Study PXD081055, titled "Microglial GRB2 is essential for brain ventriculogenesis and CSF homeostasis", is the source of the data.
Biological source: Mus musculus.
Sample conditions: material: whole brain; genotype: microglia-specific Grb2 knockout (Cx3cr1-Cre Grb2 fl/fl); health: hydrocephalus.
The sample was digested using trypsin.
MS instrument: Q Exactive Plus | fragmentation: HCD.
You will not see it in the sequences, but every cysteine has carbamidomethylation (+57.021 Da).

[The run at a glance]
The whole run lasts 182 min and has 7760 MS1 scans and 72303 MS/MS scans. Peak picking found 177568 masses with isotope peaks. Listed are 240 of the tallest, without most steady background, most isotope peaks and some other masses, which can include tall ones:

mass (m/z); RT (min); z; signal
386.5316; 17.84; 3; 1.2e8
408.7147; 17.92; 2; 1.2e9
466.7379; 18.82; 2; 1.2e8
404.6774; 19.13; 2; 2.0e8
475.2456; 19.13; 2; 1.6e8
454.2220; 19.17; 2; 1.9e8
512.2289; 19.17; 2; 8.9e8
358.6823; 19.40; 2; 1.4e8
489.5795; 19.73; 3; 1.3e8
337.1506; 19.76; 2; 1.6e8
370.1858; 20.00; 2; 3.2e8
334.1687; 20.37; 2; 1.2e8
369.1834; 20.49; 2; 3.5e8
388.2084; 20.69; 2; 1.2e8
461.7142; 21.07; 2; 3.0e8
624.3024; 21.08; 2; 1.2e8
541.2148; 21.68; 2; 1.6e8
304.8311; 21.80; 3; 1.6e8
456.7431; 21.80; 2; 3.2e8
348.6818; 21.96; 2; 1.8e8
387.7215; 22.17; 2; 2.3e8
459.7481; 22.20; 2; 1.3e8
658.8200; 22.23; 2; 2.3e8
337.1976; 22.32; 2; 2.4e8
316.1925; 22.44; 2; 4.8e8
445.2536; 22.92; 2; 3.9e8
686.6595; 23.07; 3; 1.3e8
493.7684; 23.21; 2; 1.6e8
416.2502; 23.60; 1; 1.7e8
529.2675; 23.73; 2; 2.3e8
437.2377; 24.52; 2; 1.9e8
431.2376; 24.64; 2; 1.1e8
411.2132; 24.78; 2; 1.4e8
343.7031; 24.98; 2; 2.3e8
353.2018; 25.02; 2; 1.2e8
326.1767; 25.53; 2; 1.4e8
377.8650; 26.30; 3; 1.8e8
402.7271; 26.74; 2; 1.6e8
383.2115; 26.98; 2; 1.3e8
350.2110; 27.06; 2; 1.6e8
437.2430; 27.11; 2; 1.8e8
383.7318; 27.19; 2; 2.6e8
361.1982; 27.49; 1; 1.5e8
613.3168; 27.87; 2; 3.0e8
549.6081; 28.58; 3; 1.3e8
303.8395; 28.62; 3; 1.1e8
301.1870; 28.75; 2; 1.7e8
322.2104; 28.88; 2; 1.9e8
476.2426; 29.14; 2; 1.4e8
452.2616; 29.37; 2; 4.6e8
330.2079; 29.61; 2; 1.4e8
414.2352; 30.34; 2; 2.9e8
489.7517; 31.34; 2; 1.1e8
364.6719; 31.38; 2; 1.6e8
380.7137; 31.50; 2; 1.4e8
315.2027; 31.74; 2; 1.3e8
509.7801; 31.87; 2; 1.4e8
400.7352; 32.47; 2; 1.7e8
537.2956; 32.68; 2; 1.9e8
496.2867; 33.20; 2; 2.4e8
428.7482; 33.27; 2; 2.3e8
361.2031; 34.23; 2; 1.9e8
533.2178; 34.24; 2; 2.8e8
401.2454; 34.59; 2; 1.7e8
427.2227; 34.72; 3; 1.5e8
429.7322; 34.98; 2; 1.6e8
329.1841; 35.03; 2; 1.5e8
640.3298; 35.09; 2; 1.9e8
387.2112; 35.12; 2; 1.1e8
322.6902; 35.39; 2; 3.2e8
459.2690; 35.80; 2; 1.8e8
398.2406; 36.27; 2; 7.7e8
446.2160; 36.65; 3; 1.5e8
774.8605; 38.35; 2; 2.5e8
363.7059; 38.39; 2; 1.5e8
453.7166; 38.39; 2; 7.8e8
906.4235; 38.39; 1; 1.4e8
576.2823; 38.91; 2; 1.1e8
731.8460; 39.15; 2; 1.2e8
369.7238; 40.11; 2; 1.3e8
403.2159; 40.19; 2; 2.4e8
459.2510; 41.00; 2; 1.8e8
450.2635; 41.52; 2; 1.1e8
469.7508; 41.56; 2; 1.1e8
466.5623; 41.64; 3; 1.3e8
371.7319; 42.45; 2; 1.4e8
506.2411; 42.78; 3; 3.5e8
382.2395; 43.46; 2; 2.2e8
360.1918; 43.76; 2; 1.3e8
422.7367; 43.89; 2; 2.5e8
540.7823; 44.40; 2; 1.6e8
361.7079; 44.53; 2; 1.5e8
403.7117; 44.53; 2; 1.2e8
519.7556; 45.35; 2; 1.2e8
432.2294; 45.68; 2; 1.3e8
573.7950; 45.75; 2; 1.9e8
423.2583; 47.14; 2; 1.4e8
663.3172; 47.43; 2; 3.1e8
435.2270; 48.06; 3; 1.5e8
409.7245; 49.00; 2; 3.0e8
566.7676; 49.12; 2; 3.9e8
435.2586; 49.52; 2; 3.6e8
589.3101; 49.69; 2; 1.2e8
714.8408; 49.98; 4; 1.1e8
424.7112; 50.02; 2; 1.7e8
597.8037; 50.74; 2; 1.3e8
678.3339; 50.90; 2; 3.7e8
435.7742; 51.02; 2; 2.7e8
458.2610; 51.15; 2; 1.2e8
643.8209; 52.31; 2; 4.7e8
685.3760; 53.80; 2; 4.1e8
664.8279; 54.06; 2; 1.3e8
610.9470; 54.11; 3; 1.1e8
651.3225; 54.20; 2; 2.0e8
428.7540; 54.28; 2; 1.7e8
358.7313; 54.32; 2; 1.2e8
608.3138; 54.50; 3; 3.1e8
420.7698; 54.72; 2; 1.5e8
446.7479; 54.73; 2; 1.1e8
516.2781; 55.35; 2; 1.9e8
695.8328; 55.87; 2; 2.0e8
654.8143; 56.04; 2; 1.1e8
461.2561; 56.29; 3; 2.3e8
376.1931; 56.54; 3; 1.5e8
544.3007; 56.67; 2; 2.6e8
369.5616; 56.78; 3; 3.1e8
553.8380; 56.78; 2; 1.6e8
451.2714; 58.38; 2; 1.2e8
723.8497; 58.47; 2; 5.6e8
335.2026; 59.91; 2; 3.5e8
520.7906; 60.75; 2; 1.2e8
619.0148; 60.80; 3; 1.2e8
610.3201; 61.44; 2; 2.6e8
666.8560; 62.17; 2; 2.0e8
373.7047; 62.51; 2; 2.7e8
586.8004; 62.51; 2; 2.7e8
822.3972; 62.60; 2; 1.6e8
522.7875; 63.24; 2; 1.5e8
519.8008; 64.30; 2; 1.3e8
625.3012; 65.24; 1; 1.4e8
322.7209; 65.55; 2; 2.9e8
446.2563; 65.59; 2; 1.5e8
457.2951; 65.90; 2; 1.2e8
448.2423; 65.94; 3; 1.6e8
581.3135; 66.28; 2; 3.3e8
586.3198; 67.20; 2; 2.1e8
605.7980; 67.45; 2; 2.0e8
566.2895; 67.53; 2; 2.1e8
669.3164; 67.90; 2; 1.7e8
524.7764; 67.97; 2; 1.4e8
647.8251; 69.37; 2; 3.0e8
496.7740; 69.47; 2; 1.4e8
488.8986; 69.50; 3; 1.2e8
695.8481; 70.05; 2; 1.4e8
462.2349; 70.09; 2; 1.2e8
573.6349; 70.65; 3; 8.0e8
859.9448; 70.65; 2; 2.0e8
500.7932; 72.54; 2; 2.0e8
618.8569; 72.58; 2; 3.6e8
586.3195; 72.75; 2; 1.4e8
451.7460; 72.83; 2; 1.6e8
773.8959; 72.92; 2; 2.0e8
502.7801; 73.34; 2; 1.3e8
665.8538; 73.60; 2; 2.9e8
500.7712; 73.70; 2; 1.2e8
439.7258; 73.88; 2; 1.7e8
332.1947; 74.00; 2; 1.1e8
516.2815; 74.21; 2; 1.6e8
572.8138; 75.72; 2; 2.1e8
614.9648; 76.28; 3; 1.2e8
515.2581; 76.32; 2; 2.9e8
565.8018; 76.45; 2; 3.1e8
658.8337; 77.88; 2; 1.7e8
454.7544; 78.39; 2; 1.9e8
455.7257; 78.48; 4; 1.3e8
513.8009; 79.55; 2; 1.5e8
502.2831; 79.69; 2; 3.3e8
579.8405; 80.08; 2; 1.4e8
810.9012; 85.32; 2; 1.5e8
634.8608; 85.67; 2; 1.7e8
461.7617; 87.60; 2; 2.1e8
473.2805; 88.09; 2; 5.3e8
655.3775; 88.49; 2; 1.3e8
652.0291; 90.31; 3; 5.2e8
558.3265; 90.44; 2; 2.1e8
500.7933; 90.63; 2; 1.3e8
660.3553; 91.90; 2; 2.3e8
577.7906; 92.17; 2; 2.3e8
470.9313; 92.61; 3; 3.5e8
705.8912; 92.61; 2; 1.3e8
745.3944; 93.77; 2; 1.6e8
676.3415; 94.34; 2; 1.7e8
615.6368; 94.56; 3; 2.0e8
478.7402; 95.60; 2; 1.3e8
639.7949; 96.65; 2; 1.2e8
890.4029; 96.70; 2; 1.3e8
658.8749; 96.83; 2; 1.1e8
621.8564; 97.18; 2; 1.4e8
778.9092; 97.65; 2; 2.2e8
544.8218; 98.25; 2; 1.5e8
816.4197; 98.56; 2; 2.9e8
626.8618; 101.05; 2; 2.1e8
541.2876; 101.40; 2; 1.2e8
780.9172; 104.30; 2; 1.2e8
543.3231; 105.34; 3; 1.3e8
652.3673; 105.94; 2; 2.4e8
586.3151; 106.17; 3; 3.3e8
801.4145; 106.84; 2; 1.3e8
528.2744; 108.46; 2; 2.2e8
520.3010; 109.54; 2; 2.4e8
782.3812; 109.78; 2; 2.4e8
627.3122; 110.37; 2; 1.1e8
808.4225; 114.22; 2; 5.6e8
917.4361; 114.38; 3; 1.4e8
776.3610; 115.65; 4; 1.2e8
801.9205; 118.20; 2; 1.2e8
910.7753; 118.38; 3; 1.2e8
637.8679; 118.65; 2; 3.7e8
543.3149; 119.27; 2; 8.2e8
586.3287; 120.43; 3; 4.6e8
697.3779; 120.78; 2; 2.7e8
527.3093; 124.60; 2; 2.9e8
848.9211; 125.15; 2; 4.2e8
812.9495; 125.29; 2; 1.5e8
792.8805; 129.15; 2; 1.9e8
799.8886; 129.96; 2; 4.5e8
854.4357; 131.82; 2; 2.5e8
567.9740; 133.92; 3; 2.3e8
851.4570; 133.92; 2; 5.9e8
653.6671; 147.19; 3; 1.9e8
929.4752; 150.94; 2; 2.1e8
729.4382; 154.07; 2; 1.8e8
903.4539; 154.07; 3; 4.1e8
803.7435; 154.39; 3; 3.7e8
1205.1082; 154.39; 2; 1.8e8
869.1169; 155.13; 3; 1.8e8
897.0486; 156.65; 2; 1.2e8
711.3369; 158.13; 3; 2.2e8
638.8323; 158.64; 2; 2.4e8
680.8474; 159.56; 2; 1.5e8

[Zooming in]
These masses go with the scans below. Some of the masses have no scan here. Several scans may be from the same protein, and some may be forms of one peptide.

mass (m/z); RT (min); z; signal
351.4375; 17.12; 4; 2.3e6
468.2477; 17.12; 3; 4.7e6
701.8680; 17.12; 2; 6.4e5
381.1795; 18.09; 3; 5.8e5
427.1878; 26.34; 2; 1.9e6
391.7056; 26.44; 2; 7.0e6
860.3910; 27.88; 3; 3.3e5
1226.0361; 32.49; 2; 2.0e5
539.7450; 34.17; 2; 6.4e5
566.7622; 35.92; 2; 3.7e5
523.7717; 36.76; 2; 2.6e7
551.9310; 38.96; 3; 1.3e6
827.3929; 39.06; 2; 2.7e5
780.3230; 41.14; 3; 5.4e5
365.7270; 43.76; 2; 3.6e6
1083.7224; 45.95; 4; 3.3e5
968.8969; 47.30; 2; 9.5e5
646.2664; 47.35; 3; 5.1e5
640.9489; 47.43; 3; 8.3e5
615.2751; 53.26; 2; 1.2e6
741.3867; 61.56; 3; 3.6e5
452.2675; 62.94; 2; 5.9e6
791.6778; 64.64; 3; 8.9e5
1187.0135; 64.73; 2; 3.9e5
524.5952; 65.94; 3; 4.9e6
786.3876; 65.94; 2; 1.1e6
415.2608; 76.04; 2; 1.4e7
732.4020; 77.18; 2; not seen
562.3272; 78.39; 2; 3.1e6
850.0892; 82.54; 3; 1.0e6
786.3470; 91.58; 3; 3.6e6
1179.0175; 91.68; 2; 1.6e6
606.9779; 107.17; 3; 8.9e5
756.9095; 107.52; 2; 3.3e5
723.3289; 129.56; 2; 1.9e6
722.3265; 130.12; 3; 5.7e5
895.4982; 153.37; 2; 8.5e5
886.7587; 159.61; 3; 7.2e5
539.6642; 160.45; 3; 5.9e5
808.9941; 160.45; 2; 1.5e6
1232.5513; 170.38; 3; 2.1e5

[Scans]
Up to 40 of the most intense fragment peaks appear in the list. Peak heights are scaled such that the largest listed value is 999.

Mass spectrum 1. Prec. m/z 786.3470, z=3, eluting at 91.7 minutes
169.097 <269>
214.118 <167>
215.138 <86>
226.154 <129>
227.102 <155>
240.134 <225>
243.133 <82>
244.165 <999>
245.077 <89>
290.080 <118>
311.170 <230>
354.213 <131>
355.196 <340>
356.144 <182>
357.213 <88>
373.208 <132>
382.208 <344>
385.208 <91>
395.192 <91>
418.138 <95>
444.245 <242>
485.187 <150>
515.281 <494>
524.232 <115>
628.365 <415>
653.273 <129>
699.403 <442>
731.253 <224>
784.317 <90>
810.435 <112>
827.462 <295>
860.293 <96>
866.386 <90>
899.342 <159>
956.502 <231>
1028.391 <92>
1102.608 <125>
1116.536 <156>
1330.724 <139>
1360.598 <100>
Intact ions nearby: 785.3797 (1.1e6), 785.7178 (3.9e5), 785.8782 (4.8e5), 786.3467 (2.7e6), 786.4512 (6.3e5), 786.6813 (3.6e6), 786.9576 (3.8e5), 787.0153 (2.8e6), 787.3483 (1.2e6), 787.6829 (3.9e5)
Peptide: AAAPAPEEEMDECEQALAAEPK [0.99]
Fragment assignments:
169.097: internal-AP
214.118: b3
226.154: y2-H2O
227.102: internal-PE
240.134: internal-AAP
244.165: y2
245.077: internal-DE
290.080: internal-EC
311.170: b4
354.213: a5
355.196: y3-H2O
356.144: internal-PEE
373.208: y3
382.208: b5
385.208: internal-LAAE
395.192: internal-PAPE
418.138: internal-CEQ
444.245: y4
485.187: internal-PEEE
515.281: y5
524.232: internal-PAPEE
628.365: y6
653.273: internal-PAPEEE
699.403: y7
731.253: internal-PEEEMD
810.435: y8-NH3
827.462: y8
866.386: b9
956.502: y9
1116.536: y10
1360.598: y12

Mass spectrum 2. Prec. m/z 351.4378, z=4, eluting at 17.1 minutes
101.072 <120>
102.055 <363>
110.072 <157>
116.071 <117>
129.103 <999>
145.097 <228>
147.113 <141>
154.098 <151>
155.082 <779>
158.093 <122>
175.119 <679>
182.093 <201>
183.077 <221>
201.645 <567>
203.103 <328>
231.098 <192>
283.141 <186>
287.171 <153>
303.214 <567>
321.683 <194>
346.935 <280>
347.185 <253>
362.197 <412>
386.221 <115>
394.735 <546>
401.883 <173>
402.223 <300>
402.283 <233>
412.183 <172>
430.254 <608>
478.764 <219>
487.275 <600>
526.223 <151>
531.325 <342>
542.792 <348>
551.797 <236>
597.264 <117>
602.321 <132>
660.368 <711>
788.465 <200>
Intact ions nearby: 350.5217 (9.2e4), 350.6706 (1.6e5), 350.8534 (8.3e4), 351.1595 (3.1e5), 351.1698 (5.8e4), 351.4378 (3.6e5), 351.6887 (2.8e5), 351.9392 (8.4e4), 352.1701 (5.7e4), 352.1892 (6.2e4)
Peptide: QATENAKEEVKR [0.99]
Fragment assignments:
101.072: a1
102.055: immonium E
158.093: y1-NH3
175.119: y1
182.093: b2-H2O
183.077: b2-NH3
201.645: y3++
203.103: internal-TE-CO
231.098: internal-TE
283.141: b3-H2O
287.171: y7+++
303.214: y2
321.683: y5-H2O++
346.935: precursor-H2O++++
347.185: precursor-NH3++++
386.221: y6-NH3++
394.735: y6++
401.883: y10+++
402.283: y3
412.183: b4-H2O
430.254: y7++
478.764: y8-NH3++
487.275: y8++
526.223: b5-H2O
531.325: y4
542.792: y9-H2O++
551.797: y9++
597.264: b6-H2O
602.321: y10++
660.368: y5
788.465: y6

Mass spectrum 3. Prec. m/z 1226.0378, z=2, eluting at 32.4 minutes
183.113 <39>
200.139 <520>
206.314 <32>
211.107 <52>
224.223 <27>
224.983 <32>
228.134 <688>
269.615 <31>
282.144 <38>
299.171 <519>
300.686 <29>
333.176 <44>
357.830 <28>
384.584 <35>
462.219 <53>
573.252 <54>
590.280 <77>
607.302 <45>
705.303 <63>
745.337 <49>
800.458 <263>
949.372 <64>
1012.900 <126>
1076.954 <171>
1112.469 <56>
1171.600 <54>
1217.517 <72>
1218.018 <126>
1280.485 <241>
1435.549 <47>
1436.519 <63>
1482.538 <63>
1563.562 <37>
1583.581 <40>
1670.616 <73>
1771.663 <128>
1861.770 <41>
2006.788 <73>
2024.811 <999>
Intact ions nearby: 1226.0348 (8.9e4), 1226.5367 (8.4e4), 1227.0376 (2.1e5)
Peptide: NLAKPGVTSTSDSEDEDDQEGEK [0.99]
Fragment assignments:
200.139: a2
211.107: b2-NH3
228.134: b2
282.144: b3-NH3
299.171: b3
333.176: y3
462.219: y4
573.252: y5-NH3
590.280: y5
705.303: y6
949.372: y8
1012.900: y19++
1076.954: y20++
1112.469: y21++
1171.600: b12
1217.517: precursor-NH3++
1218.018: precursor-NH3++ isotope
1280.485: y11
1482.538: y13
1583.581: y14
1670.616: y15
1771.663: y16
1861.770: b18
2006.788: y19-H2O
2024.811: y19

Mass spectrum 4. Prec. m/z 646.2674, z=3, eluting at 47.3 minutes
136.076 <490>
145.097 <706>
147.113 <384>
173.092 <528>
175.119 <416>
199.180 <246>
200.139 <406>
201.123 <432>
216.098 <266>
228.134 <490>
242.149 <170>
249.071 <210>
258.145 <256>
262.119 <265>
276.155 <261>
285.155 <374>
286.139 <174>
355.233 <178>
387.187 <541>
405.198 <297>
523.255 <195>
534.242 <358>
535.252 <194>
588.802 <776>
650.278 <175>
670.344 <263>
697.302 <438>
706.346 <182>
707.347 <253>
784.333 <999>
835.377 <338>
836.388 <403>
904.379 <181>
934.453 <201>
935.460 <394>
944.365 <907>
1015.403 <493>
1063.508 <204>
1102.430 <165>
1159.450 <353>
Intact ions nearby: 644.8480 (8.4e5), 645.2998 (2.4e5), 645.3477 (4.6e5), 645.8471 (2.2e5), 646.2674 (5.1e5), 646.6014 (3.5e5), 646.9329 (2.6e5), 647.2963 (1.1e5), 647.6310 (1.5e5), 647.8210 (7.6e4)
Peptide: TAFNTDQGSACSYEEEK [0.99]
Fragment assignments:
136.076: immonium Y
145.097: a2
147.113: y1
173.092: b2
216.098: internal-NT
258.145: y2-H2O
262.119: internal-FN
276.155: y2
387.187: y3-H2O
405.198: y3
534.242: y4
535.252: b5
650.278: b6
697.302: y5
784.333: y6
904.379: b9-H2O
944.365: y7
1015.403: y8
1102.430: y9
1159.450: y10

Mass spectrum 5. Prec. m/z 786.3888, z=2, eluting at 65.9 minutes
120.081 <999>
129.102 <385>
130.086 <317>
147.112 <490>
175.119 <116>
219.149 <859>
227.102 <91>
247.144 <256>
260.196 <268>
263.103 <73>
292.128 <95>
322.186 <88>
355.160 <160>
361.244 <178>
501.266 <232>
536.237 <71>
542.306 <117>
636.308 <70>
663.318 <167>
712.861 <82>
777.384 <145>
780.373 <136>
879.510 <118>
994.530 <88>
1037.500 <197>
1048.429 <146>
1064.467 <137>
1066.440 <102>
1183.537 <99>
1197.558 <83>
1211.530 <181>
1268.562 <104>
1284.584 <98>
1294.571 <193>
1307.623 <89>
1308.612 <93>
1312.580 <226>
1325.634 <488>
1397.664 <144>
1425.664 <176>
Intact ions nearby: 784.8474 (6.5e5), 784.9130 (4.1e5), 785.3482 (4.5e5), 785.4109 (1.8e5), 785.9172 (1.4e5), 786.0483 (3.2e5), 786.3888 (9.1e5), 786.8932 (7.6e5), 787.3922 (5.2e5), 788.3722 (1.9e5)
Peptide: FVSEDDRNTFTLK [0.99]
Fragment assignments:
120.081: immonium F
129.102: y1-H2O
130.086: y1-NH3
147.112: y1
219.149: a2
247.144: b2
260.196: y2
361.244: y3
663.318: y11++
777.384: precursor-H2O++
879.510: y7
994.530: y8
1064.467: b9
1183.537: a10
1211.530: b10
1284.584: a11
1294.571: b11-H2O
1307.623: y11-H2O
1308.612: y11-NH3
1312.580: b11
1325.634: y11
1397.664: a12
1425.664: b12

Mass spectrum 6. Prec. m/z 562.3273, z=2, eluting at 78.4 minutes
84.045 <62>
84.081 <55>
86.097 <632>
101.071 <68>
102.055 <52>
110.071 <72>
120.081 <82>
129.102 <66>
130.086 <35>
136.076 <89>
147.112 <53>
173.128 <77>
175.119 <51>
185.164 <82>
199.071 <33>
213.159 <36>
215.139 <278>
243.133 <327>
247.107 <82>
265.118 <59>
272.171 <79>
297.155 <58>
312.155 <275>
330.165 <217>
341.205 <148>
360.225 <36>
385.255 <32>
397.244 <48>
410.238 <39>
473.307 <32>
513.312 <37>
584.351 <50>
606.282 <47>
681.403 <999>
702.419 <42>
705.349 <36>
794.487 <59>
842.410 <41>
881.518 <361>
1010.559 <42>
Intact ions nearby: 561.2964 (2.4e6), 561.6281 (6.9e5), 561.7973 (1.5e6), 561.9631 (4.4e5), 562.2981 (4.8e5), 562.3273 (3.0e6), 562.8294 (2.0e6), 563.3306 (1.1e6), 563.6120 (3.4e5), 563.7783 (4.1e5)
Peptide: LESLPAQLPR [0.99]
Fragment assignments:
84.045: immonium E-H2O
86.097: immonium L/I
101.071: immonium Q
102.055: immonium E
175.119: y1
215.139: a2
243.133: b2
272.171: y2
297.155: internal-PAQ
312.155: b3-H2O
330.165: b3
341.205: y6++
385.255: y3
410.238: internal-LPAQ
513.312: y4
584.351: y5
681.403: y6
794.487: y7
881.518: y8
1010.559: y9

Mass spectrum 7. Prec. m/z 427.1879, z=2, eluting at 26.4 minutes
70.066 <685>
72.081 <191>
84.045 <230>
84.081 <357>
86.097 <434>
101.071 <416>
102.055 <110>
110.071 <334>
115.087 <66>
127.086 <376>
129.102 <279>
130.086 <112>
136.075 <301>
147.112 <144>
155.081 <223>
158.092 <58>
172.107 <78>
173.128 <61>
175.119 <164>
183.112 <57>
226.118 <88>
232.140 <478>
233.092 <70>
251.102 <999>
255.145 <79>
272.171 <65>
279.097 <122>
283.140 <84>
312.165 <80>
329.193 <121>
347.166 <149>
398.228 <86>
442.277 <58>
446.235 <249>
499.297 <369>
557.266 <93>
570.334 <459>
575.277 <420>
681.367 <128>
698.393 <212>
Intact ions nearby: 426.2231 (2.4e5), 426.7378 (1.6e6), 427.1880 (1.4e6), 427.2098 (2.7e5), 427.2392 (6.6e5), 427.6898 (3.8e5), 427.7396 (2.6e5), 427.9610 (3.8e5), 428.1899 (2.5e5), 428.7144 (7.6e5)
Peptide: DYEVDGR [0.99]
Fragment assignments:
72.081: immonium V
84.045: immonium E-H2O
102.055: immonium E
136.075: immonium Y
158.092: y1-NH3
175.119: y1
232.140: y2
251.102: a2
279.097: b2
347.166: y3
446.235: y4
557.266: y5-H2O
575.277: y5

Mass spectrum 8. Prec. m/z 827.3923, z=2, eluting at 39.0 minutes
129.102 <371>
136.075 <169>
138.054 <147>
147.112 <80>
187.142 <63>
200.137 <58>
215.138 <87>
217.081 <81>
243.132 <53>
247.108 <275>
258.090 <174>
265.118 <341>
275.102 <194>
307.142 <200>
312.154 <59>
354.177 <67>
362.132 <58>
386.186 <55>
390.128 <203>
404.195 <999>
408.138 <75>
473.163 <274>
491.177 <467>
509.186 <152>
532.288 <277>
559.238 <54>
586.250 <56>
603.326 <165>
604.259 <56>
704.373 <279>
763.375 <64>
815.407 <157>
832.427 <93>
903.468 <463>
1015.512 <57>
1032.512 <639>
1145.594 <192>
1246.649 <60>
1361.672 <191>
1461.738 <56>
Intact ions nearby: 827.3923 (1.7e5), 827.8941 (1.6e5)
Peptide: EYDTLEAQTAKPCK [0.99]
Fragment assignments:
129.102: y1-H2O
136.075: immonium Y
147.112: y1
187.142: internal-TL-CO
200.137: internal-AK
215.138: internal-TL
217.081: internal-DT
243.132: internal-LE
258.090: internal-PC
265.118: a2
275.102: b2-H2O
307.142: y2
386.186: y3-H2O
390.128: b3-H2O
404.195: y3
408.138: b3
491.177: b4-H2O
509.186: b4
532.288: y4
603.326: y5
604.259: b5-H2O
704.373: y6
815.407: y7-NH3
832.427: y7
903.468: y8
1032.512: y9
1145.594: y10
1246.649: y11
1361.672: y12

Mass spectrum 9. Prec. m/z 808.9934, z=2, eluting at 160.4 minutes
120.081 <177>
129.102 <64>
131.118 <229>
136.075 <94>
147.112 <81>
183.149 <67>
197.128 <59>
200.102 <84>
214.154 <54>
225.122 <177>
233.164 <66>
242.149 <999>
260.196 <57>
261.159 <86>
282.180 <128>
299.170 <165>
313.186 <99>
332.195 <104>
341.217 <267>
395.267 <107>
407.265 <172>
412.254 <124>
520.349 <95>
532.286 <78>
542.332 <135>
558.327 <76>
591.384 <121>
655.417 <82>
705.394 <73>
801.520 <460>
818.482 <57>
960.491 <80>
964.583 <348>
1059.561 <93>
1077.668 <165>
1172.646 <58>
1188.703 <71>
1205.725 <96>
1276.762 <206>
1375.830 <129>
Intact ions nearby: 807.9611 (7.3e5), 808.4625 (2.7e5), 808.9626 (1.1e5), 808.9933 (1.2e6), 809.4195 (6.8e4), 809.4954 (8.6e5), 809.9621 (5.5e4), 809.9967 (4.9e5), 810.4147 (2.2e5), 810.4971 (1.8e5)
Peptide: LQVAQLYPIAIFIK [0.99]
Fragment assignments:
120.081: immonium F
129.102: y1-H2O
136.075: immonium Y
147.112: y1
200.102: internal-AQ
214.154: a2
225.122: b2-NH3
233.164: internal-IF-CO
242.149: b2
260.196: y2
261.159: internal-IF
282.180: internal-PIA
299.170: internal-QVA
313.186: internal-AQL
332.195: internal-AIF
341.217: b3
395.267: internal-PIAI
407.265: y3
412.254: b4
520.349: y4
542.332: internal-PIAIF
591.384: y5
655.417: internal-PIAIFI
801.520: y7
964.583: y8
1077.668: y9
1188.703: y10-NH3
1205.725: y10
1276.762: y11
1375.830: y12

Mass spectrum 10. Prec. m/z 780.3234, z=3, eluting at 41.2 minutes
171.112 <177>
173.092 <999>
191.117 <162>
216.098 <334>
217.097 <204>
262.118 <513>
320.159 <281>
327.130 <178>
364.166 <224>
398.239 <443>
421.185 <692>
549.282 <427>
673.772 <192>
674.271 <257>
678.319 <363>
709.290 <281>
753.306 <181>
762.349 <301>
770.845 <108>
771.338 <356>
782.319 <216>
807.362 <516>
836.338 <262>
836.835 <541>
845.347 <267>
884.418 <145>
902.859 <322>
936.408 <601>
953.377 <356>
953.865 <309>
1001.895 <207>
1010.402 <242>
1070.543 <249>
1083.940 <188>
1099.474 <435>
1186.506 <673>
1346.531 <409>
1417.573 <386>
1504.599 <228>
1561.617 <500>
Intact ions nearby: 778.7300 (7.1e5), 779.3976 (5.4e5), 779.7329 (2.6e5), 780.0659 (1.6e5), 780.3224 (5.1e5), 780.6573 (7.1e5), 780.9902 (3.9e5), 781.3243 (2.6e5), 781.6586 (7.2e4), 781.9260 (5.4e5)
Against scan 4, this peptide measures about 402.17 Da heavier. The peaks in common include that scan's b2. Moved by the same mass: scan 4's y1 to 549.282 (y5 here), y2 to 678.319 (y6 here), y3 to 807.362 (y7 here), y4 to 936.408 (y8 here), y5 to 1099.474 (y9 here).
Peptide: TAFNTDQGSACSYEEEKGGCK [0.99]
Fragment assignments:
173.092: b2
216.098: internal-NT
262.118: internal-FN
320.159: b3
364.166: y3
421.185: y4
549.282: y5
673.772: y11++
674.271: y11++ isotope
678.319: y6
709.290: y12++
807.362: y7
836.338: y15-H2O++
836.835: y15-NH3++
845.347: y15++
902.859: y16++
936.408: y8
953.377: y17++
1001.895: y18-NH3++
1010.402: y18++
1083.940: y19++
1099.474: y9
1186.506: y10
1346.531: y11
1417.573: y12
1504.599: y13
1561.617: y14

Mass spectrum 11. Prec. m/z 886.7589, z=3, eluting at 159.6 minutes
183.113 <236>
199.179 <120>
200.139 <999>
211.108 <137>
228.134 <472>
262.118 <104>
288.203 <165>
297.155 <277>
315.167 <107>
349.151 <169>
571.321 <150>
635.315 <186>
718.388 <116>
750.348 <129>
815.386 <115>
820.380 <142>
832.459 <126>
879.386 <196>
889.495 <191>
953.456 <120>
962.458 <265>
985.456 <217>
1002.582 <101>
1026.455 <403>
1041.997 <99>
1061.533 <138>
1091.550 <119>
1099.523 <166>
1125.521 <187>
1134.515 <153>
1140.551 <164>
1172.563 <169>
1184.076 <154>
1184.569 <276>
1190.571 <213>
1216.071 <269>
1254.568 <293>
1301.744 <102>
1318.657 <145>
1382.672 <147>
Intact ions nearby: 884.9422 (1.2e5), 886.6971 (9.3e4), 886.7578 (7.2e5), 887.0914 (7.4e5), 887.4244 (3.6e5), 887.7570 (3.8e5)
Peptide: NLSFNITEDELKEVFEDAM(ox)EIR [0.99]
Fragment assignments:
200.139: a2
211.108: b2-NH3
228.134: b2
262.118: internal-FN
288.203: y2
297.155: b3-H2O
315.167: b3
349.151: internal-SFN
571.321: y5-CH4SO
635.315: y5
750.348: y6
815.386: y7-CH4SO
879.386: y7
953.456: y16-CH4SO++
962.458: y8-CH4SO
985.456: y16++
1026.455: y8
1041.997: y17++
1061.533: y9-CH4SO
1125.521: y9
1140.551: y19-CH4SO++
1172.563: y19++
1184.076: y20-CH4SO++
1184.569: y20-CH4SO++ isotope
1190.571: y10-CH4SO
1216.071: y20++
1254.568: y10
1318.657: y11-CH4SO
1382.672: y11

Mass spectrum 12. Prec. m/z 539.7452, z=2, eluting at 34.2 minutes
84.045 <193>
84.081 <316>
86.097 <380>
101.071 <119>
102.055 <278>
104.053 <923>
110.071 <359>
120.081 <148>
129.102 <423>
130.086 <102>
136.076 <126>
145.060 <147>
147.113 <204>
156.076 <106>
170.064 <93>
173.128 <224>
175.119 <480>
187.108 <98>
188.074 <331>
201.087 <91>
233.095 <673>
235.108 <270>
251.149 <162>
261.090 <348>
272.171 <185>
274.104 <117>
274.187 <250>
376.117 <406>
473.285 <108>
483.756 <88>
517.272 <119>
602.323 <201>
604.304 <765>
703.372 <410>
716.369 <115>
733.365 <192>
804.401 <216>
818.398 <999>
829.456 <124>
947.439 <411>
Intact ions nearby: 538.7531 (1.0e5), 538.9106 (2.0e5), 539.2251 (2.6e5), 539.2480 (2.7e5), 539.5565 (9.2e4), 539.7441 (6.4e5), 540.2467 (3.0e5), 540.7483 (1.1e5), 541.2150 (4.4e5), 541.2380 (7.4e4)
Peptide: MEDVSNEVR [0.99]
Fragment assignments:
84.045: immonium E-H2O
102.055: immonium E
104.053: immonium M
175.119: y1
187.108: internal-VS
233.095: a2
261.090: b2
274.187: y2
376.117: b3
517.272: y4
604.304: y5
703.372: y6
818.398: y7
947.439: y8

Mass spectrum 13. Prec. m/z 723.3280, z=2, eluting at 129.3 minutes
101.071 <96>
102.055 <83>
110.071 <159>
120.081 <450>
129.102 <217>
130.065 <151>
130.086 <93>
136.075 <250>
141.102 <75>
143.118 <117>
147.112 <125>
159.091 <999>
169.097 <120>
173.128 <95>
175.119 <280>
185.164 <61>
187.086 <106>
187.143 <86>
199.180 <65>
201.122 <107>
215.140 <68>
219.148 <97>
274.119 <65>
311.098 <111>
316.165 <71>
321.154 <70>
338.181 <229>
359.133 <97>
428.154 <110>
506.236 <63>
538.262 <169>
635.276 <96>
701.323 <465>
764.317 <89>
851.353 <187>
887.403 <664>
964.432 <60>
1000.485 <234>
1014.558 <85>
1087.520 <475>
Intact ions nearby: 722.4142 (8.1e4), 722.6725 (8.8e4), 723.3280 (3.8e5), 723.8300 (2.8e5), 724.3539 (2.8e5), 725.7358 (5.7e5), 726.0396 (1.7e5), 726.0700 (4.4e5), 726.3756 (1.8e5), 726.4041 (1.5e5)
Peptide: DGWSLWYAEYR [0.99]
Fragment assignments:
102.055: immonium E
136.075: immonium Y
159.091: immonium W
173.128: internal-SL-CO
175.119: y1
201.122: internal-SL
274.119: internal-WS
321.154: y2-NH3
338.181: y2
359.133: b3
428.154: b4-H2O
538.262: y4
701.323: y5
887.403: y6
1000.485: y7
1087.520: y8

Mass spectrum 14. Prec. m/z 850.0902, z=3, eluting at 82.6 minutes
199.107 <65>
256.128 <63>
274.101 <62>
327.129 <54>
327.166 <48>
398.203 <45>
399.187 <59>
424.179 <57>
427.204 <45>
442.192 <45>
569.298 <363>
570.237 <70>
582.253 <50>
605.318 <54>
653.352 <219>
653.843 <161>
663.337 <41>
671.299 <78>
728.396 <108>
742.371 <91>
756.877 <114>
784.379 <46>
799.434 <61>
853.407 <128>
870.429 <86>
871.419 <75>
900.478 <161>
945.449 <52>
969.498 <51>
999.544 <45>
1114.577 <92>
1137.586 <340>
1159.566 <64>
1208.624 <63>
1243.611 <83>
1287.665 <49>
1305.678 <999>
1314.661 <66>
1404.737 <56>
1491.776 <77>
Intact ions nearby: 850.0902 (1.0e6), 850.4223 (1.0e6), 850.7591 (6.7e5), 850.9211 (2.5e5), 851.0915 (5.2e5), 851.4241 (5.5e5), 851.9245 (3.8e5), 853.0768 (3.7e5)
Peptide: GDTPASAAGDTLSVPAPAVQHEDTIK [0.90]
Fragment assignments:
199.107: internal-TP
256.128: internal-PAS
274.101: b3
327.166: internal-PASA
398.203: internal-PASAA
424.179: b5-H2O
427.204: y7-NH3++
442.192: b5
569.298: y10++
582.253: b7-H2O
605.318: y5
671.299: b8
742.371: y6
853.407: y7-NH3
870.429: y7
969.498: y8
1137.586: y10
1208.624: y11
1287.665: y12-H2O
1305.678: y12
1404.737: y13
1491.776: y14
Probably mixed in: STPTAEDVTAPLVDER, 2+, precursor 850.92. Ions: y6 728.396, y7 799.434, y8 900.478, y9 999.544, y10 1114.577, y11 1243.611

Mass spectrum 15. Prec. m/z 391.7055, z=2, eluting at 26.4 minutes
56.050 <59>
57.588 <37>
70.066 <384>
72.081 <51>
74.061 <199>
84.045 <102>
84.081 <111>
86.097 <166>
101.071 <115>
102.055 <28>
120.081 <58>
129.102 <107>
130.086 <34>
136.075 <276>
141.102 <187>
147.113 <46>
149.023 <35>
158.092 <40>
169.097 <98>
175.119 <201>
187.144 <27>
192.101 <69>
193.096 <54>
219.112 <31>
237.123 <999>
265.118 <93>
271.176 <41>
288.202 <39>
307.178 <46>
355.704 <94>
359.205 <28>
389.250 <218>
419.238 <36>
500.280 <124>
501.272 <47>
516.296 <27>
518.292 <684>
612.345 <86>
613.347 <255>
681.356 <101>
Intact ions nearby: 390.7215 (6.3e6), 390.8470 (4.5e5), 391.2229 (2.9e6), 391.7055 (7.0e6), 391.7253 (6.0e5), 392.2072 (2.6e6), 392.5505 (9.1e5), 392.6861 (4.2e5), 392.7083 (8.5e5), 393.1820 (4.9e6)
Peptide: TPPGADPK [0.40]; anything else [0.60]
Fragment assignments:
70.066: immonium P
74.061: a1
84.081: immonium K-NH3
129.102: y1-H2O
130.086: y1-NH3
147.113: y1
681.356: y7

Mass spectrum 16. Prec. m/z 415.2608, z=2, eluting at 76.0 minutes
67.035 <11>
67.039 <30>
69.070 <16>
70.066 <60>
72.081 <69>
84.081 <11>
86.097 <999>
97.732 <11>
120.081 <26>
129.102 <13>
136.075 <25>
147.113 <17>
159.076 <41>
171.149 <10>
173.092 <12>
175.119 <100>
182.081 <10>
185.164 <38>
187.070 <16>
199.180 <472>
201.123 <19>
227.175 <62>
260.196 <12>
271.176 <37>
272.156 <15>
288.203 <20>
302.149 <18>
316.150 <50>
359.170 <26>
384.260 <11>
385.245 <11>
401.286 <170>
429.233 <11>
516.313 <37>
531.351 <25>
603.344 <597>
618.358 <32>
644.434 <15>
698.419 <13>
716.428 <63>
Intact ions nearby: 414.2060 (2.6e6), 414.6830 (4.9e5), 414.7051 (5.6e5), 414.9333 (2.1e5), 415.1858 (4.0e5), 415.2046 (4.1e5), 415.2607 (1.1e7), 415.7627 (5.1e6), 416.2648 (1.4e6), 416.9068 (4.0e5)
Peptide: LISDIIR [0.60]; IISDLIR [0.35]
Leucine and isoleucine cannot be told apart here.
Fragment assignments under the best match:
86.097: immonium L/I
175.119: y1
199.180: a2
201.123: internal-IS
227.175: b2
271.176: y2-NH3
288.203: y2
316.150: internal-ISD
384.260: y3-NH3
401.286: y3
429.233: b4
516.313: y4
603.344: y5
698.419: y6-H2O
716.428: y6

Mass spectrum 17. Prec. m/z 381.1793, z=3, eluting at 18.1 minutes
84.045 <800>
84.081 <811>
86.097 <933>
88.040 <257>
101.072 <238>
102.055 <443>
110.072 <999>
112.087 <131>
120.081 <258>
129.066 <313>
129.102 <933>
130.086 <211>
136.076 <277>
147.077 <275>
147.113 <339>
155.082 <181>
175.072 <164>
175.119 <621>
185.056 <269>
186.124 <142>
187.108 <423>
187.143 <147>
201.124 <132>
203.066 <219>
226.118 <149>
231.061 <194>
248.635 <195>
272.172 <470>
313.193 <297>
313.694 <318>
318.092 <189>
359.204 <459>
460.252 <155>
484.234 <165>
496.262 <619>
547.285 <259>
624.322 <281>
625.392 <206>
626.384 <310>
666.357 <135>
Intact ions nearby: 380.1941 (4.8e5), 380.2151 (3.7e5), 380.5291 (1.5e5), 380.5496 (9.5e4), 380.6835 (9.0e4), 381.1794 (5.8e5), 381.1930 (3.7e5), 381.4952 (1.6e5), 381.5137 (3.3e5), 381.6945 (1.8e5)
Peptide: SSDDIQHSPR [0.99]
Fragment assignments:
84.045: immonium Q-NH3
86.097: immonium L/I
88.040: immonium D
101.072: immonium Q
110.072: immonium H
112.087: immonium R-NH3
147.077: a2
175.072: b2
175.119: y1
248.635: y4++
272.172: y2
318.092: internal-SDD
359.204: y3
484.234: y8++
496.262: y4
624.322: y5

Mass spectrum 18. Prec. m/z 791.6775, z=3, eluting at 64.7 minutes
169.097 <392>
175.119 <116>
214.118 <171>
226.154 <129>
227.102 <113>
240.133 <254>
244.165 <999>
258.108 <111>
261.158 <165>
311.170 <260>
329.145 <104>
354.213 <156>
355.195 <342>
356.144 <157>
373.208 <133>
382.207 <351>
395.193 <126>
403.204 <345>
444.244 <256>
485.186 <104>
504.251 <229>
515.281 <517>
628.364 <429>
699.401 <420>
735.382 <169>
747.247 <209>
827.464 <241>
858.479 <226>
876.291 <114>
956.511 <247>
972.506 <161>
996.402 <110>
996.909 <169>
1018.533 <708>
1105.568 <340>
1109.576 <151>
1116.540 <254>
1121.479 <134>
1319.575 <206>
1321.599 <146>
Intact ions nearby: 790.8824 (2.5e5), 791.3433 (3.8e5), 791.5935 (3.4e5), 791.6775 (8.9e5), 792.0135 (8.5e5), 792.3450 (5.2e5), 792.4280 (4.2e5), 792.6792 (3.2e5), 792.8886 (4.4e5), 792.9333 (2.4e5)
Against scan 1, this peptide measures about 15.99 Da heavier. The peaks in common include scan 1's y2, y3, y4, y5, y6, y7, y8 and y10.
Peptide: AAAPAPEEEM(ox)DECEQALAAEPK [0.99]
Fragment assignments:
169.097: internal-AP
214.118: b3
226.154: y2-H2O
227.102: internal-PE
240.133: internal-AAP
244.165: y2
258.108: internal-EQ
311.170: b4
329.145: internal-EQA
354.213: a5
355.195: y3-H2O
356.144: internal-PEE
373.208: y3
382.207: b5
395.193: internal-PAPE
444.244: y4
485.186: internal-PEEE
515.281: y5
628.364: y6
699.401: y7
747.247: internal-PEEEM(ox)D
827.464: y8
996.402: y17++
996.909: y17++ isotope
1116.540: y10

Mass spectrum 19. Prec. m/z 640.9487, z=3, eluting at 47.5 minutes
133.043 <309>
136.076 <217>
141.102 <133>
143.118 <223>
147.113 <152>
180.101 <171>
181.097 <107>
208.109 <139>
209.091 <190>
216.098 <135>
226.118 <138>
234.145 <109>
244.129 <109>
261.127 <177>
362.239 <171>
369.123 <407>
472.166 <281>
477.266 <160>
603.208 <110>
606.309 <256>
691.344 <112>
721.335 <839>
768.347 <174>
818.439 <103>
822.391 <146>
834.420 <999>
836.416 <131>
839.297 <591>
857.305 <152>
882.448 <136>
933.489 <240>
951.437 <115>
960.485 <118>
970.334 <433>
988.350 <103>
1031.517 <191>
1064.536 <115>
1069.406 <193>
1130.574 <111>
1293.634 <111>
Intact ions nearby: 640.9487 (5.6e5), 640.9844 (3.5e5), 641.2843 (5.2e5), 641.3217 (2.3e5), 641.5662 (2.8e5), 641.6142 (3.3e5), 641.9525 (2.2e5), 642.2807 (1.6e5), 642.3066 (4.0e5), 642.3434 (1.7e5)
Peptide: QPCPSDGDMVIDEDKSK [0.99]
Fragment assignments:
133.043: immonium C(cam)
147.113: y1
208.109: b2-H2O
209.091: b2-NH3
226.118: b2
234.145: y2
244.129: internal-DK
362.239: y3
369.123: b3-NH3
472.166: internal-PSDGD
477.266: y4
603.208: internal-PSDGDM
606.309: y5
721.335: y6
768.347: y14++
834.420: y7
839.297: b8-H2O
857.305: b8
933.489: y8
970.334: b9-H2O
988.350: b9
1064.536: y9
1069.406: b10-H2O

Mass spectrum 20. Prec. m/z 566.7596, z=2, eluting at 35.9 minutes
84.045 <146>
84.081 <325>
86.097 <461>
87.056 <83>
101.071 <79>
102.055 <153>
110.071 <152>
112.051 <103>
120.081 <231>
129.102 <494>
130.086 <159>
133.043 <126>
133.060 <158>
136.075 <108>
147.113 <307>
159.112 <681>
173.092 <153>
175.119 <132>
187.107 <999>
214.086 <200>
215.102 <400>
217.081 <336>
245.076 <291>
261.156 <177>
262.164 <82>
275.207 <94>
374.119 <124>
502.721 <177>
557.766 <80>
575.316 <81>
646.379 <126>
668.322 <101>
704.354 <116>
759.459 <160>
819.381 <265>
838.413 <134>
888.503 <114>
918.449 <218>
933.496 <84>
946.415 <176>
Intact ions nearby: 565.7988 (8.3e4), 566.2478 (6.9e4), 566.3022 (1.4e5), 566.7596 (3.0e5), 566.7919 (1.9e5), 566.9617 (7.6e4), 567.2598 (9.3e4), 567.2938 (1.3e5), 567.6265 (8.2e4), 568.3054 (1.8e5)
Peptide: SVDYGATYEK [0.90]
Fragment assignments:
84.045: immonium E-H2O
84.081: immonium K-NH3
102.055: immonium E
129.102: y1-H2O
130.086: y1-NH3
136.075: immonium Y
147.113: y1
159.112: a2
187.107: b2
557.766: precursor-H2O++
668.322: y6
946.415: y8

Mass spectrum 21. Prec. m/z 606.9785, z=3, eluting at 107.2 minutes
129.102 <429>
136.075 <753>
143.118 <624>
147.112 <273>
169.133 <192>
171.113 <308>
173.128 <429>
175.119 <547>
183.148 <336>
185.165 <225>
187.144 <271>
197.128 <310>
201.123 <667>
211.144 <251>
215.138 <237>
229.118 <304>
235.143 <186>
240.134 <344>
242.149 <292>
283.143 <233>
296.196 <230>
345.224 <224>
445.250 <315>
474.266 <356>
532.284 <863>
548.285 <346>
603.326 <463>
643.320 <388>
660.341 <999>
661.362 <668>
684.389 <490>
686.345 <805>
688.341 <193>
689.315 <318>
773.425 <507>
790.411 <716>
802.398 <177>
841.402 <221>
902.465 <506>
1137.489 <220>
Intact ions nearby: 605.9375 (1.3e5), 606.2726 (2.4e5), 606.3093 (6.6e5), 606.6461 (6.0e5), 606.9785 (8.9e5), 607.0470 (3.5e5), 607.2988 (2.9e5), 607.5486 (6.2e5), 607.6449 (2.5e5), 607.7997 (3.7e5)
Peptide: ITVVDDADTVELCGALK [0.90]
Fragment assignments:
129.102: y1-H2O
147.112: y1
187.144: a2
197.128: b2-H2O
215.138: b2
242.149: internal-GAL
296.196: b3-H2O
445.250: y8++
548.285: y5
643.320: b6
661.362: y6
790.411: y7

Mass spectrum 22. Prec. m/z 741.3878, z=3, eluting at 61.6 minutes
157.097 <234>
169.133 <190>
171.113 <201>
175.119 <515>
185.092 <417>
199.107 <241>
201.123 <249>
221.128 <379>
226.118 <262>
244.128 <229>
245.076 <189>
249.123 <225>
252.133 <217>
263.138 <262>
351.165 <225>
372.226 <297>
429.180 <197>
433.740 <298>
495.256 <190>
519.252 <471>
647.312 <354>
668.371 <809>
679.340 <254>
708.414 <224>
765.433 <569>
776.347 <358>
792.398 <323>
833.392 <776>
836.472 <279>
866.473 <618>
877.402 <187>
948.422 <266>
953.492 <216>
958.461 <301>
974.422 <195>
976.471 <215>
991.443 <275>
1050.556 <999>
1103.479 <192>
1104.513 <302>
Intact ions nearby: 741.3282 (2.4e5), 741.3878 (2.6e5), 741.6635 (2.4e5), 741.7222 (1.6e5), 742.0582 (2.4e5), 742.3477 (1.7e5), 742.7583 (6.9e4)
Peptide: EPAAPASPAPSPVPSPTPAQPQK [0.90]
Fragment assignments:
199.107: a2
351.165: b4-H2O
372.226: y3
433.740: y8++
495.256: internal-PTPAQ
519.252: b6-H2O
668.371: y6
866.473: y8
958.461: b11-H2O
976.471: b11
1050.556: y10

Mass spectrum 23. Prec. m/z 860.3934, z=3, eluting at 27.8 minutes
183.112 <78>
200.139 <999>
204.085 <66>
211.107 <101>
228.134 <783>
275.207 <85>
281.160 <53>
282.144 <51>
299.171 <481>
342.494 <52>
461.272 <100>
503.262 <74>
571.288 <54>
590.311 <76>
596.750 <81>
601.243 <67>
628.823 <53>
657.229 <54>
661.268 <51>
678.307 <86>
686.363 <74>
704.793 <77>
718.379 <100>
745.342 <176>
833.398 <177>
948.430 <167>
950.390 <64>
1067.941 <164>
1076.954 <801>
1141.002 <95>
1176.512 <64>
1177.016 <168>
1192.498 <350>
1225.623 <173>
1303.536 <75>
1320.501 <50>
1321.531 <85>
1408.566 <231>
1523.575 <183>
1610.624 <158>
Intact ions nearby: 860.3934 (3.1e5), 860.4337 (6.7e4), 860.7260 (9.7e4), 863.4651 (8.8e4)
Compared with scan 3, this peptide measures about 128.10 Da heavier. Shared peaks include scan 3's b2 and b3. Moved by the same mass: that scan's y3 to 461.272 (y4 here), y4 to 590.311 (y5 here), y5 to 718.379 (y6 here), y6 to 833.398 (y7 here), y11 to 1408.566 (y12 here).
Peptide: NLAKPGVTSTSDSEDEDDQEGEKK [0.99]
Fragment assignments:
200.139: a2
211.107: b2-NH3
228.134: b2
275.207: y2
281.160: b3-H2O
282.144: b3-NH3
299.171: b3
461.272: y4
590.311: y5
596.750: y10++
661.268: y11++
704.793: y12++
718.379: y6
833.398: y7
948.430: y8
950.390: y17++
1067.941: y20-H2O++
1076.954: y20++
1141.002: y21++
1176.512: y22++
1177.016: y22++ isotope
1192.498: y10
1303.536: y11-H2O
1321.531: y11
1408.566: y12
1523.575: y13
1610.624: y14

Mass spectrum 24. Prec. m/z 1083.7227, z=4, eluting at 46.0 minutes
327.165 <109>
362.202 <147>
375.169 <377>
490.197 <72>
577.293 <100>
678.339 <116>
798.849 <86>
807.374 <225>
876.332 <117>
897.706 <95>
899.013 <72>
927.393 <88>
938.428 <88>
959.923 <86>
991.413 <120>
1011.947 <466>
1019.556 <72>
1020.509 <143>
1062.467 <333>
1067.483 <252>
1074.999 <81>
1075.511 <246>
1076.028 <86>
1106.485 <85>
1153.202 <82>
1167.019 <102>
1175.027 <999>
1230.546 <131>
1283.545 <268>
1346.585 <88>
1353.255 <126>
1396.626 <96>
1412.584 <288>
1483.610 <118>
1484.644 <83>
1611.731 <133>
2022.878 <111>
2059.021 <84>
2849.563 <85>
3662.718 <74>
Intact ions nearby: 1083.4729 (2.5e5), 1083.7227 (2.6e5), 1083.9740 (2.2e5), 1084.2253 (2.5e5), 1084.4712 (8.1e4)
Peptide: M(ox)QVDQEEPHTEEQQQQPQTPAENKAESEEMETSQAGSK with an M+2 precursor [0.90]
Fragment assignments:
327.165: internal-PQT
362.202: y4
375.169: b3
490.197: b4
577.293: y6
678.339: y7
807.374: y8
876.332: b7
927.393: b15++
938.428: y9
991.413: b16++
1011.947: y19++
1062.467: y20++
1067.483: y10
1175.027: y22++
1230.546: y23-NH3++
1283.545: y12
1412.584: y13
1483.610: y14
1611.731: y15
2022.878: y19

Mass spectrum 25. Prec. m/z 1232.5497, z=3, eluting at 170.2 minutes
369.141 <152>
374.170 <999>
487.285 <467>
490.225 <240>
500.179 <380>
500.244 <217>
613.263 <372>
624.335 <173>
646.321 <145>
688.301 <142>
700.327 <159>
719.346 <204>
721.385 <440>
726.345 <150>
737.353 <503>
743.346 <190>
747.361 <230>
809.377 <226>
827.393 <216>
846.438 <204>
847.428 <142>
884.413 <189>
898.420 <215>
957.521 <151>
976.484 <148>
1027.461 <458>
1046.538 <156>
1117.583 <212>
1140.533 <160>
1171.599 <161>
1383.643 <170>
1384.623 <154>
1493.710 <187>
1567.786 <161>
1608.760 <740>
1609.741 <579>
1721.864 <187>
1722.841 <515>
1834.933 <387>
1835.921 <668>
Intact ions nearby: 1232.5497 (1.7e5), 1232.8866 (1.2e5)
Peptide: not identified

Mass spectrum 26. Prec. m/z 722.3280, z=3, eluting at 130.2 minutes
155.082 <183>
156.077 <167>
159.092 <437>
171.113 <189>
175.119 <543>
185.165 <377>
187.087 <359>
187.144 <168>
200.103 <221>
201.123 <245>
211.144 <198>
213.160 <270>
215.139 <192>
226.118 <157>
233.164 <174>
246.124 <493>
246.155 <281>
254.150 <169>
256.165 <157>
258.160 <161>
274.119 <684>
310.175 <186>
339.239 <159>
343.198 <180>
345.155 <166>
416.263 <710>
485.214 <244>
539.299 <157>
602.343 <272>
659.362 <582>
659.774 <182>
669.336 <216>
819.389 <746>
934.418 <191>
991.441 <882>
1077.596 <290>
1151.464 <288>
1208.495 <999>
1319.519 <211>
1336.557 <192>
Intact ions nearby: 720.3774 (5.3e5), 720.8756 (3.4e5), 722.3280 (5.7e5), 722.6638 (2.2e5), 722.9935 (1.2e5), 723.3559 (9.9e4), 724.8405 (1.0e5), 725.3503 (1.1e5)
Peptide: SWASALAAAQGCGDCGWGLAR [0.99]
Fragment assignments:
159.092: immonium W
171.113: internal-GL
175.119: y1
200.103: internal-AQ
246.124: a2
246.155: y2
256.165: internal-ALA
274.119: b2
343.198: internal-ASAL
345.155: b3
416.263: y4
485.214: b5-H2O
602.343: y5
659.362: y6
659.774: y12-H2O++
669.336: b7-H2O
819.389: y7
934.418: y8
991.441: y9
1151.464: y10
1208.495: y11
1319.519: y12-NH3
1336.557: y12

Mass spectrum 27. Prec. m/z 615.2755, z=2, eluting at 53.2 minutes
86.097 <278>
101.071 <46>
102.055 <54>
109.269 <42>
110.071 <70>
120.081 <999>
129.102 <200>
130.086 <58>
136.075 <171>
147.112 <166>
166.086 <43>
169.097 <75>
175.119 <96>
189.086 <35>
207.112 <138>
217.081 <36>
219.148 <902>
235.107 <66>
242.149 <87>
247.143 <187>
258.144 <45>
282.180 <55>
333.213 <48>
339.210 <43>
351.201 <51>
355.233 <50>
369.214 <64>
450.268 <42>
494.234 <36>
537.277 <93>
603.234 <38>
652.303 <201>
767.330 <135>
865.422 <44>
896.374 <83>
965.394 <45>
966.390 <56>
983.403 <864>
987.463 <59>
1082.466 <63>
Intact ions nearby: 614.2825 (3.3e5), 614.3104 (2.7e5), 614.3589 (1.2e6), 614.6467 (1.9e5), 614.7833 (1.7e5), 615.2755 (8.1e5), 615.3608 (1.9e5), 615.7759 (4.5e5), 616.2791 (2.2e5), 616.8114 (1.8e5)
Compared with scan 5, the neutral mass is about 342.23 Da lighter. Shared peaks include that scan's b2. Shifted by that mass: that scan's y7 to 537.277 (y4 here), y8 to 652.303 (y5 here), y11 to 983.403 (y8 here).
Peptide: FVSEDDRNTF [0.99]
Fragment assignments:
102.055: immonium E
120.081: immonium F
166.086: y1
189.086: internal-SE-CO
217.081: internal-SE
219.148: a2
247.143: b2
537.277: y4
652.303: y5
767.330: y6
896.374: y7
965.394: y8-H2O
983.403: y8
1082.466: y9

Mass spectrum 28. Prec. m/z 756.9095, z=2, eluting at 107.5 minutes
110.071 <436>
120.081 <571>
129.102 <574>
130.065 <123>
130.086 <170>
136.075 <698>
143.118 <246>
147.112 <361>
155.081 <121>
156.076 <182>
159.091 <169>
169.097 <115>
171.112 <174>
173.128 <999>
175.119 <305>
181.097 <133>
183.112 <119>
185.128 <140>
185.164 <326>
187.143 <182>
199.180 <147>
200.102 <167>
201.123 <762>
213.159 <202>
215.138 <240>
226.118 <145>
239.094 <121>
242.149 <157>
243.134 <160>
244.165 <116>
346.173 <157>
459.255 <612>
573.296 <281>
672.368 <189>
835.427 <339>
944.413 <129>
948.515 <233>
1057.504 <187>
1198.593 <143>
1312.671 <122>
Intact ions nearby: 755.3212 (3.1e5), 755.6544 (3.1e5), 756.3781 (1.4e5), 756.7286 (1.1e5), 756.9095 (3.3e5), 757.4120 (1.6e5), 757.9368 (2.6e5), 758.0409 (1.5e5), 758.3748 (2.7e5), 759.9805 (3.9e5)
Peptide: TVLSYLYVNPTNK with an M+1 precursor [0.99]
Fragment assignments:
129.102: y1-H2O
130.086: y1-NH3
136.075: immonium Y
147.112: y1
173.128: a2
183.112: b2-H2O
185.164: internal-VL-CO
201.123: b2
213.159: internal-VL
459.255: y4
573.296: y5
672.368: y6
835.427: y7
948.515: y8
1198.593: y10

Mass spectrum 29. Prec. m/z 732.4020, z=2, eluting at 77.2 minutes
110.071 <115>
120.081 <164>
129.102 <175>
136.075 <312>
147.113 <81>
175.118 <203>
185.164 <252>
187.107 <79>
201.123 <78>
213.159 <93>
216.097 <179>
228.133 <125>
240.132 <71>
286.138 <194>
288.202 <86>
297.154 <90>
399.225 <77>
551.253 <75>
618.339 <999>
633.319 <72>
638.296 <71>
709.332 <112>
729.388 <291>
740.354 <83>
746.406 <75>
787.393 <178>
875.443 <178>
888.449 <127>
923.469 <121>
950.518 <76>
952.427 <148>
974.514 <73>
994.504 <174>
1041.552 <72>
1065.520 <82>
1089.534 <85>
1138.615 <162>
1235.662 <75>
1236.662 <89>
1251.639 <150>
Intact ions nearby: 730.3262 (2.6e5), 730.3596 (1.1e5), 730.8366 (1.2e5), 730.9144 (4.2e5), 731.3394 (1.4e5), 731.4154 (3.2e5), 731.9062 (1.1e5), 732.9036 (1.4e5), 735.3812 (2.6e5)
Peptide: VIGSIATIASSESTK [0.90]
Fragment assignments:
129.102: y1-H2O
147.113: y1
185.164: a2
213.159: b2
638.296: y6
709.332: y7
923.469: y9
994.504: y10
1251.639: y13

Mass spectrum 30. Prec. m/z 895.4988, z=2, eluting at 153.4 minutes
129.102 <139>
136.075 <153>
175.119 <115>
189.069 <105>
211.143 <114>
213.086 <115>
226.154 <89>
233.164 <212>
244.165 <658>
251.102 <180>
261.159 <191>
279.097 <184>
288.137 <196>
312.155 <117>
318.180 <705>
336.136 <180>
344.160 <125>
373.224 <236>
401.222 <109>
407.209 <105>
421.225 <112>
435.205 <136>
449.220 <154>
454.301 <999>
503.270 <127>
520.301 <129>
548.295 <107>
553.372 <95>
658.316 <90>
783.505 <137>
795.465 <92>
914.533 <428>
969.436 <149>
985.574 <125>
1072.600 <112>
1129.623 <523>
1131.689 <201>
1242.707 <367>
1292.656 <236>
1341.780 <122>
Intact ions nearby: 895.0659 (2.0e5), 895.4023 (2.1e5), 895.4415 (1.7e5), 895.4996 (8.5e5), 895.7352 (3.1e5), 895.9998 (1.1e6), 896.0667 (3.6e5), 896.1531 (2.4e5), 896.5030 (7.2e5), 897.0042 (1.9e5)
Peptide: LFGMVLGSAPYTVPLPK [0.99]
Fragment assignments:
129.102: y1-H2O
136.075: immonium Y
189.069: internal-GM
211.143: internal-PL
226.154: y2-H2O
233.164: a2
244.165: y2
261.159: b2
288.137: internal-GMV
318.180: b3
336.136: internal-FGM
401.222: internal-GMVL
421.225: a4
435.205: internal-FGMV
449.220: b4
454.301: y4
548.295: b5
553.372: y5
914.533: y8
985.574: y9
1072.600: y10
1129.623: y11
1242.707: y12
1341.780: y13

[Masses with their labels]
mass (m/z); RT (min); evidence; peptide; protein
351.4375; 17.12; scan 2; QATENAKEEVKR; Eef1g
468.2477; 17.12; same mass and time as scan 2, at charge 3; QATENAKEEVKR; Eef1g
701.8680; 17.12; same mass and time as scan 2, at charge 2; QATENAKEEVKR; Eef1g
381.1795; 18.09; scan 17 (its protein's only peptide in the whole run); SSDDIQHSPR; Tenm1 (rests on one peptide)
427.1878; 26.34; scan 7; DYEVDGR; Dlg2 (or a close relative)
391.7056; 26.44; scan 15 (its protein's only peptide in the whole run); TPPGADPK (only a guess); Anapc10, if the peptide is right (rests on one peptide)
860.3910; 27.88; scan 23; NLAKPGVTSTSDSEDEDDQEGEKK; Psip1
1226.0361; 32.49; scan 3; NLAKPGVTSTSDSEDEDDQEGEK; Psip1
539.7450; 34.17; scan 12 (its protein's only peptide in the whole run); MEDVSNEVR; Vcan (rests on one peptide)
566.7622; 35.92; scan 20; SVDYGATYEK; Sorcs3
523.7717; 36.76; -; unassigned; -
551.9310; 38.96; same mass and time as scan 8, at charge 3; EYDTLEAQTAKPCK; Cers1
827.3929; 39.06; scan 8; EYDTLEAQTAKPCK; Cers1
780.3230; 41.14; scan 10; TAFNTDQGSACSYEEEKGGCK; Cd47
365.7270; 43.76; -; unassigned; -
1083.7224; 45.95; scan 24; M(ox)QVDQEEPHTEEQQQQPQTPAENKAESEEMETSQAGSK with an M+2 precursor; Hspa4
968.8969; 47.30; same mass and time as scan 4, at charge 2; TAFNTDQGSACSYEEEK; Cd47
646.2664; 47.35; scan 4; TAFNTDQGSACSYEEEK; Cd47
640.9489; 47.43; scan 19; QPCPSDGDMVIDEDKSK; Psip1
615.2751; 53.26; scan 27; FVSEDDRNTF; Hspa4
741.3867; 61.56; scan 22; EPAAPASPAPSPVPSPTPAQPQK; Map7d1
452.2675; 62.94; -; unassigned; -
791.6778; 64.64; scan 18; AAAPAPEEEM(ox)DECEQALAAEPK; Eef1g
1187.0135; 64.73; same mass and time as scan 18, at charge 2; AAAPAPEEEM(ox)DECEQALAAEPK; Eef1g
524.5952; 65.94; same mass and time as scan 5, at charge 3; FVSEDDRNTFTLK; Hspa4
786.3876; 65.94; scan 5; FVSEDDRNTFTLK; Hspa4
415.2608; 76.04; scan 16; LISDIIR (I or L uncertain); Gpd1l (or a close relative)
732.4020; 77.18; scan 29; VIGSIATIASSESTK; Sorcs3
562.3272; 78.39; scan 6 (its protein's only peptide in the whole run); LESLPAQLPR; Omg (rests on one peptide)
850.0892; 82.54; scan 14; GDTPASAAGDTLSVPAPAVQHEDTIK; a variant or close relative of Immt
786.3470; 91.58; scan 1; AAAPAPEEEMDECEQALAAEPK; Eef1g
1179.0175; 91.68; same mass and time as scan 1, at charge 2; AAAPAPEEEMDECEQALAAEPK; Eef1g
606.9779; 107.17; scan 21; ITVVDDADTVELCGALK; Gpd1l
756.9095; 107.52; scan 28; TVLSYLYVNPTNK with an M+1 precursor; Sorcs3
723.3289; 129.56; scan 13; DGWSLWYAEYR; Eef1g
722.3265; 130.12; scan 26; SWASALAAAQGCGDCGWGLAR; Cers1
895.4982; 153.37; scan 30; LFGMVLGSAPYTVPLPK; Immt
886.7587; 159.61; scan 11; NLSFNITEDELKEVFEDAM(ox)EIR; Ncl
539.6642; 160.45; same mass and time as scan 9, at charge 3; LQVAQLYPIAIFIK; Dlg2
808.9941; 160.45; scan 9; LQVAQLYPIAIFIK; Dlg2
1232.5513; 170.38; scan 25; unassigned; -

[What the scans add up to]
- Scans 1, 2, 13 and 18: 3 peptides of Elongation factor 1-gamma (Eef1g, Q9D8N0). These scans cover residues 126-137, 254-275 and 317-327 of its 437 residues.
- Scans 3, 19 and 23: 3 peptides of PC4 and SFRS1-interacting protein (Psip1, Q99JF8). These scans cover residues 201-217 and 262-285 of its 528 residues.
- Scans 4 and 10: 2 peptides of Leukocyte surface antigen CD47 (Cd47, A0A2R8W6P0). These scans cover residues 131-151 of its 342 residues.
- Scans 5, 24 and 27: 3 peptides of Heat shock 70 kDa protein 4 (Hspa4, Q61316). These scans cover residues 522-559 and 640-652 of its 841 residues.
- Scans 7 and 9: 2 peptides of Disks large homolog 2 (Dlg2, Q91XM9). These scans cover residues 700-706 and 766-779 of its 852 residues. 1 of the peptides could also come from a close relative.
- Scans 8 and 26: 2 peptides of Ceramide synthase 1 (Cers1, P27545). These scans cover residues 26-46 and 322-335 of its 350 residues.
- Scans 14 and 30: 2 peptides of MICOS complex subunit Mic60 (Immt, Q8CAQ8) or of its close relatives.
- Scans 16 and 21: 2 peptides of Glycerol-3-phosphate dehydrogenase 1-like protein (Gpd1l, Q3ULJ0). These scans cover residues 133-139 and 190-206 of its 351 residues. 1 of the peptides could also come from a close relative.
- Scans 20, 28 and 29: 3 peptides of VPS10 domain-containing receptor SorCS3 (Sorcs3, Q8VI51). These scans cover residues 230-239, 248-260 and 1197-1211 of its 1219 residues.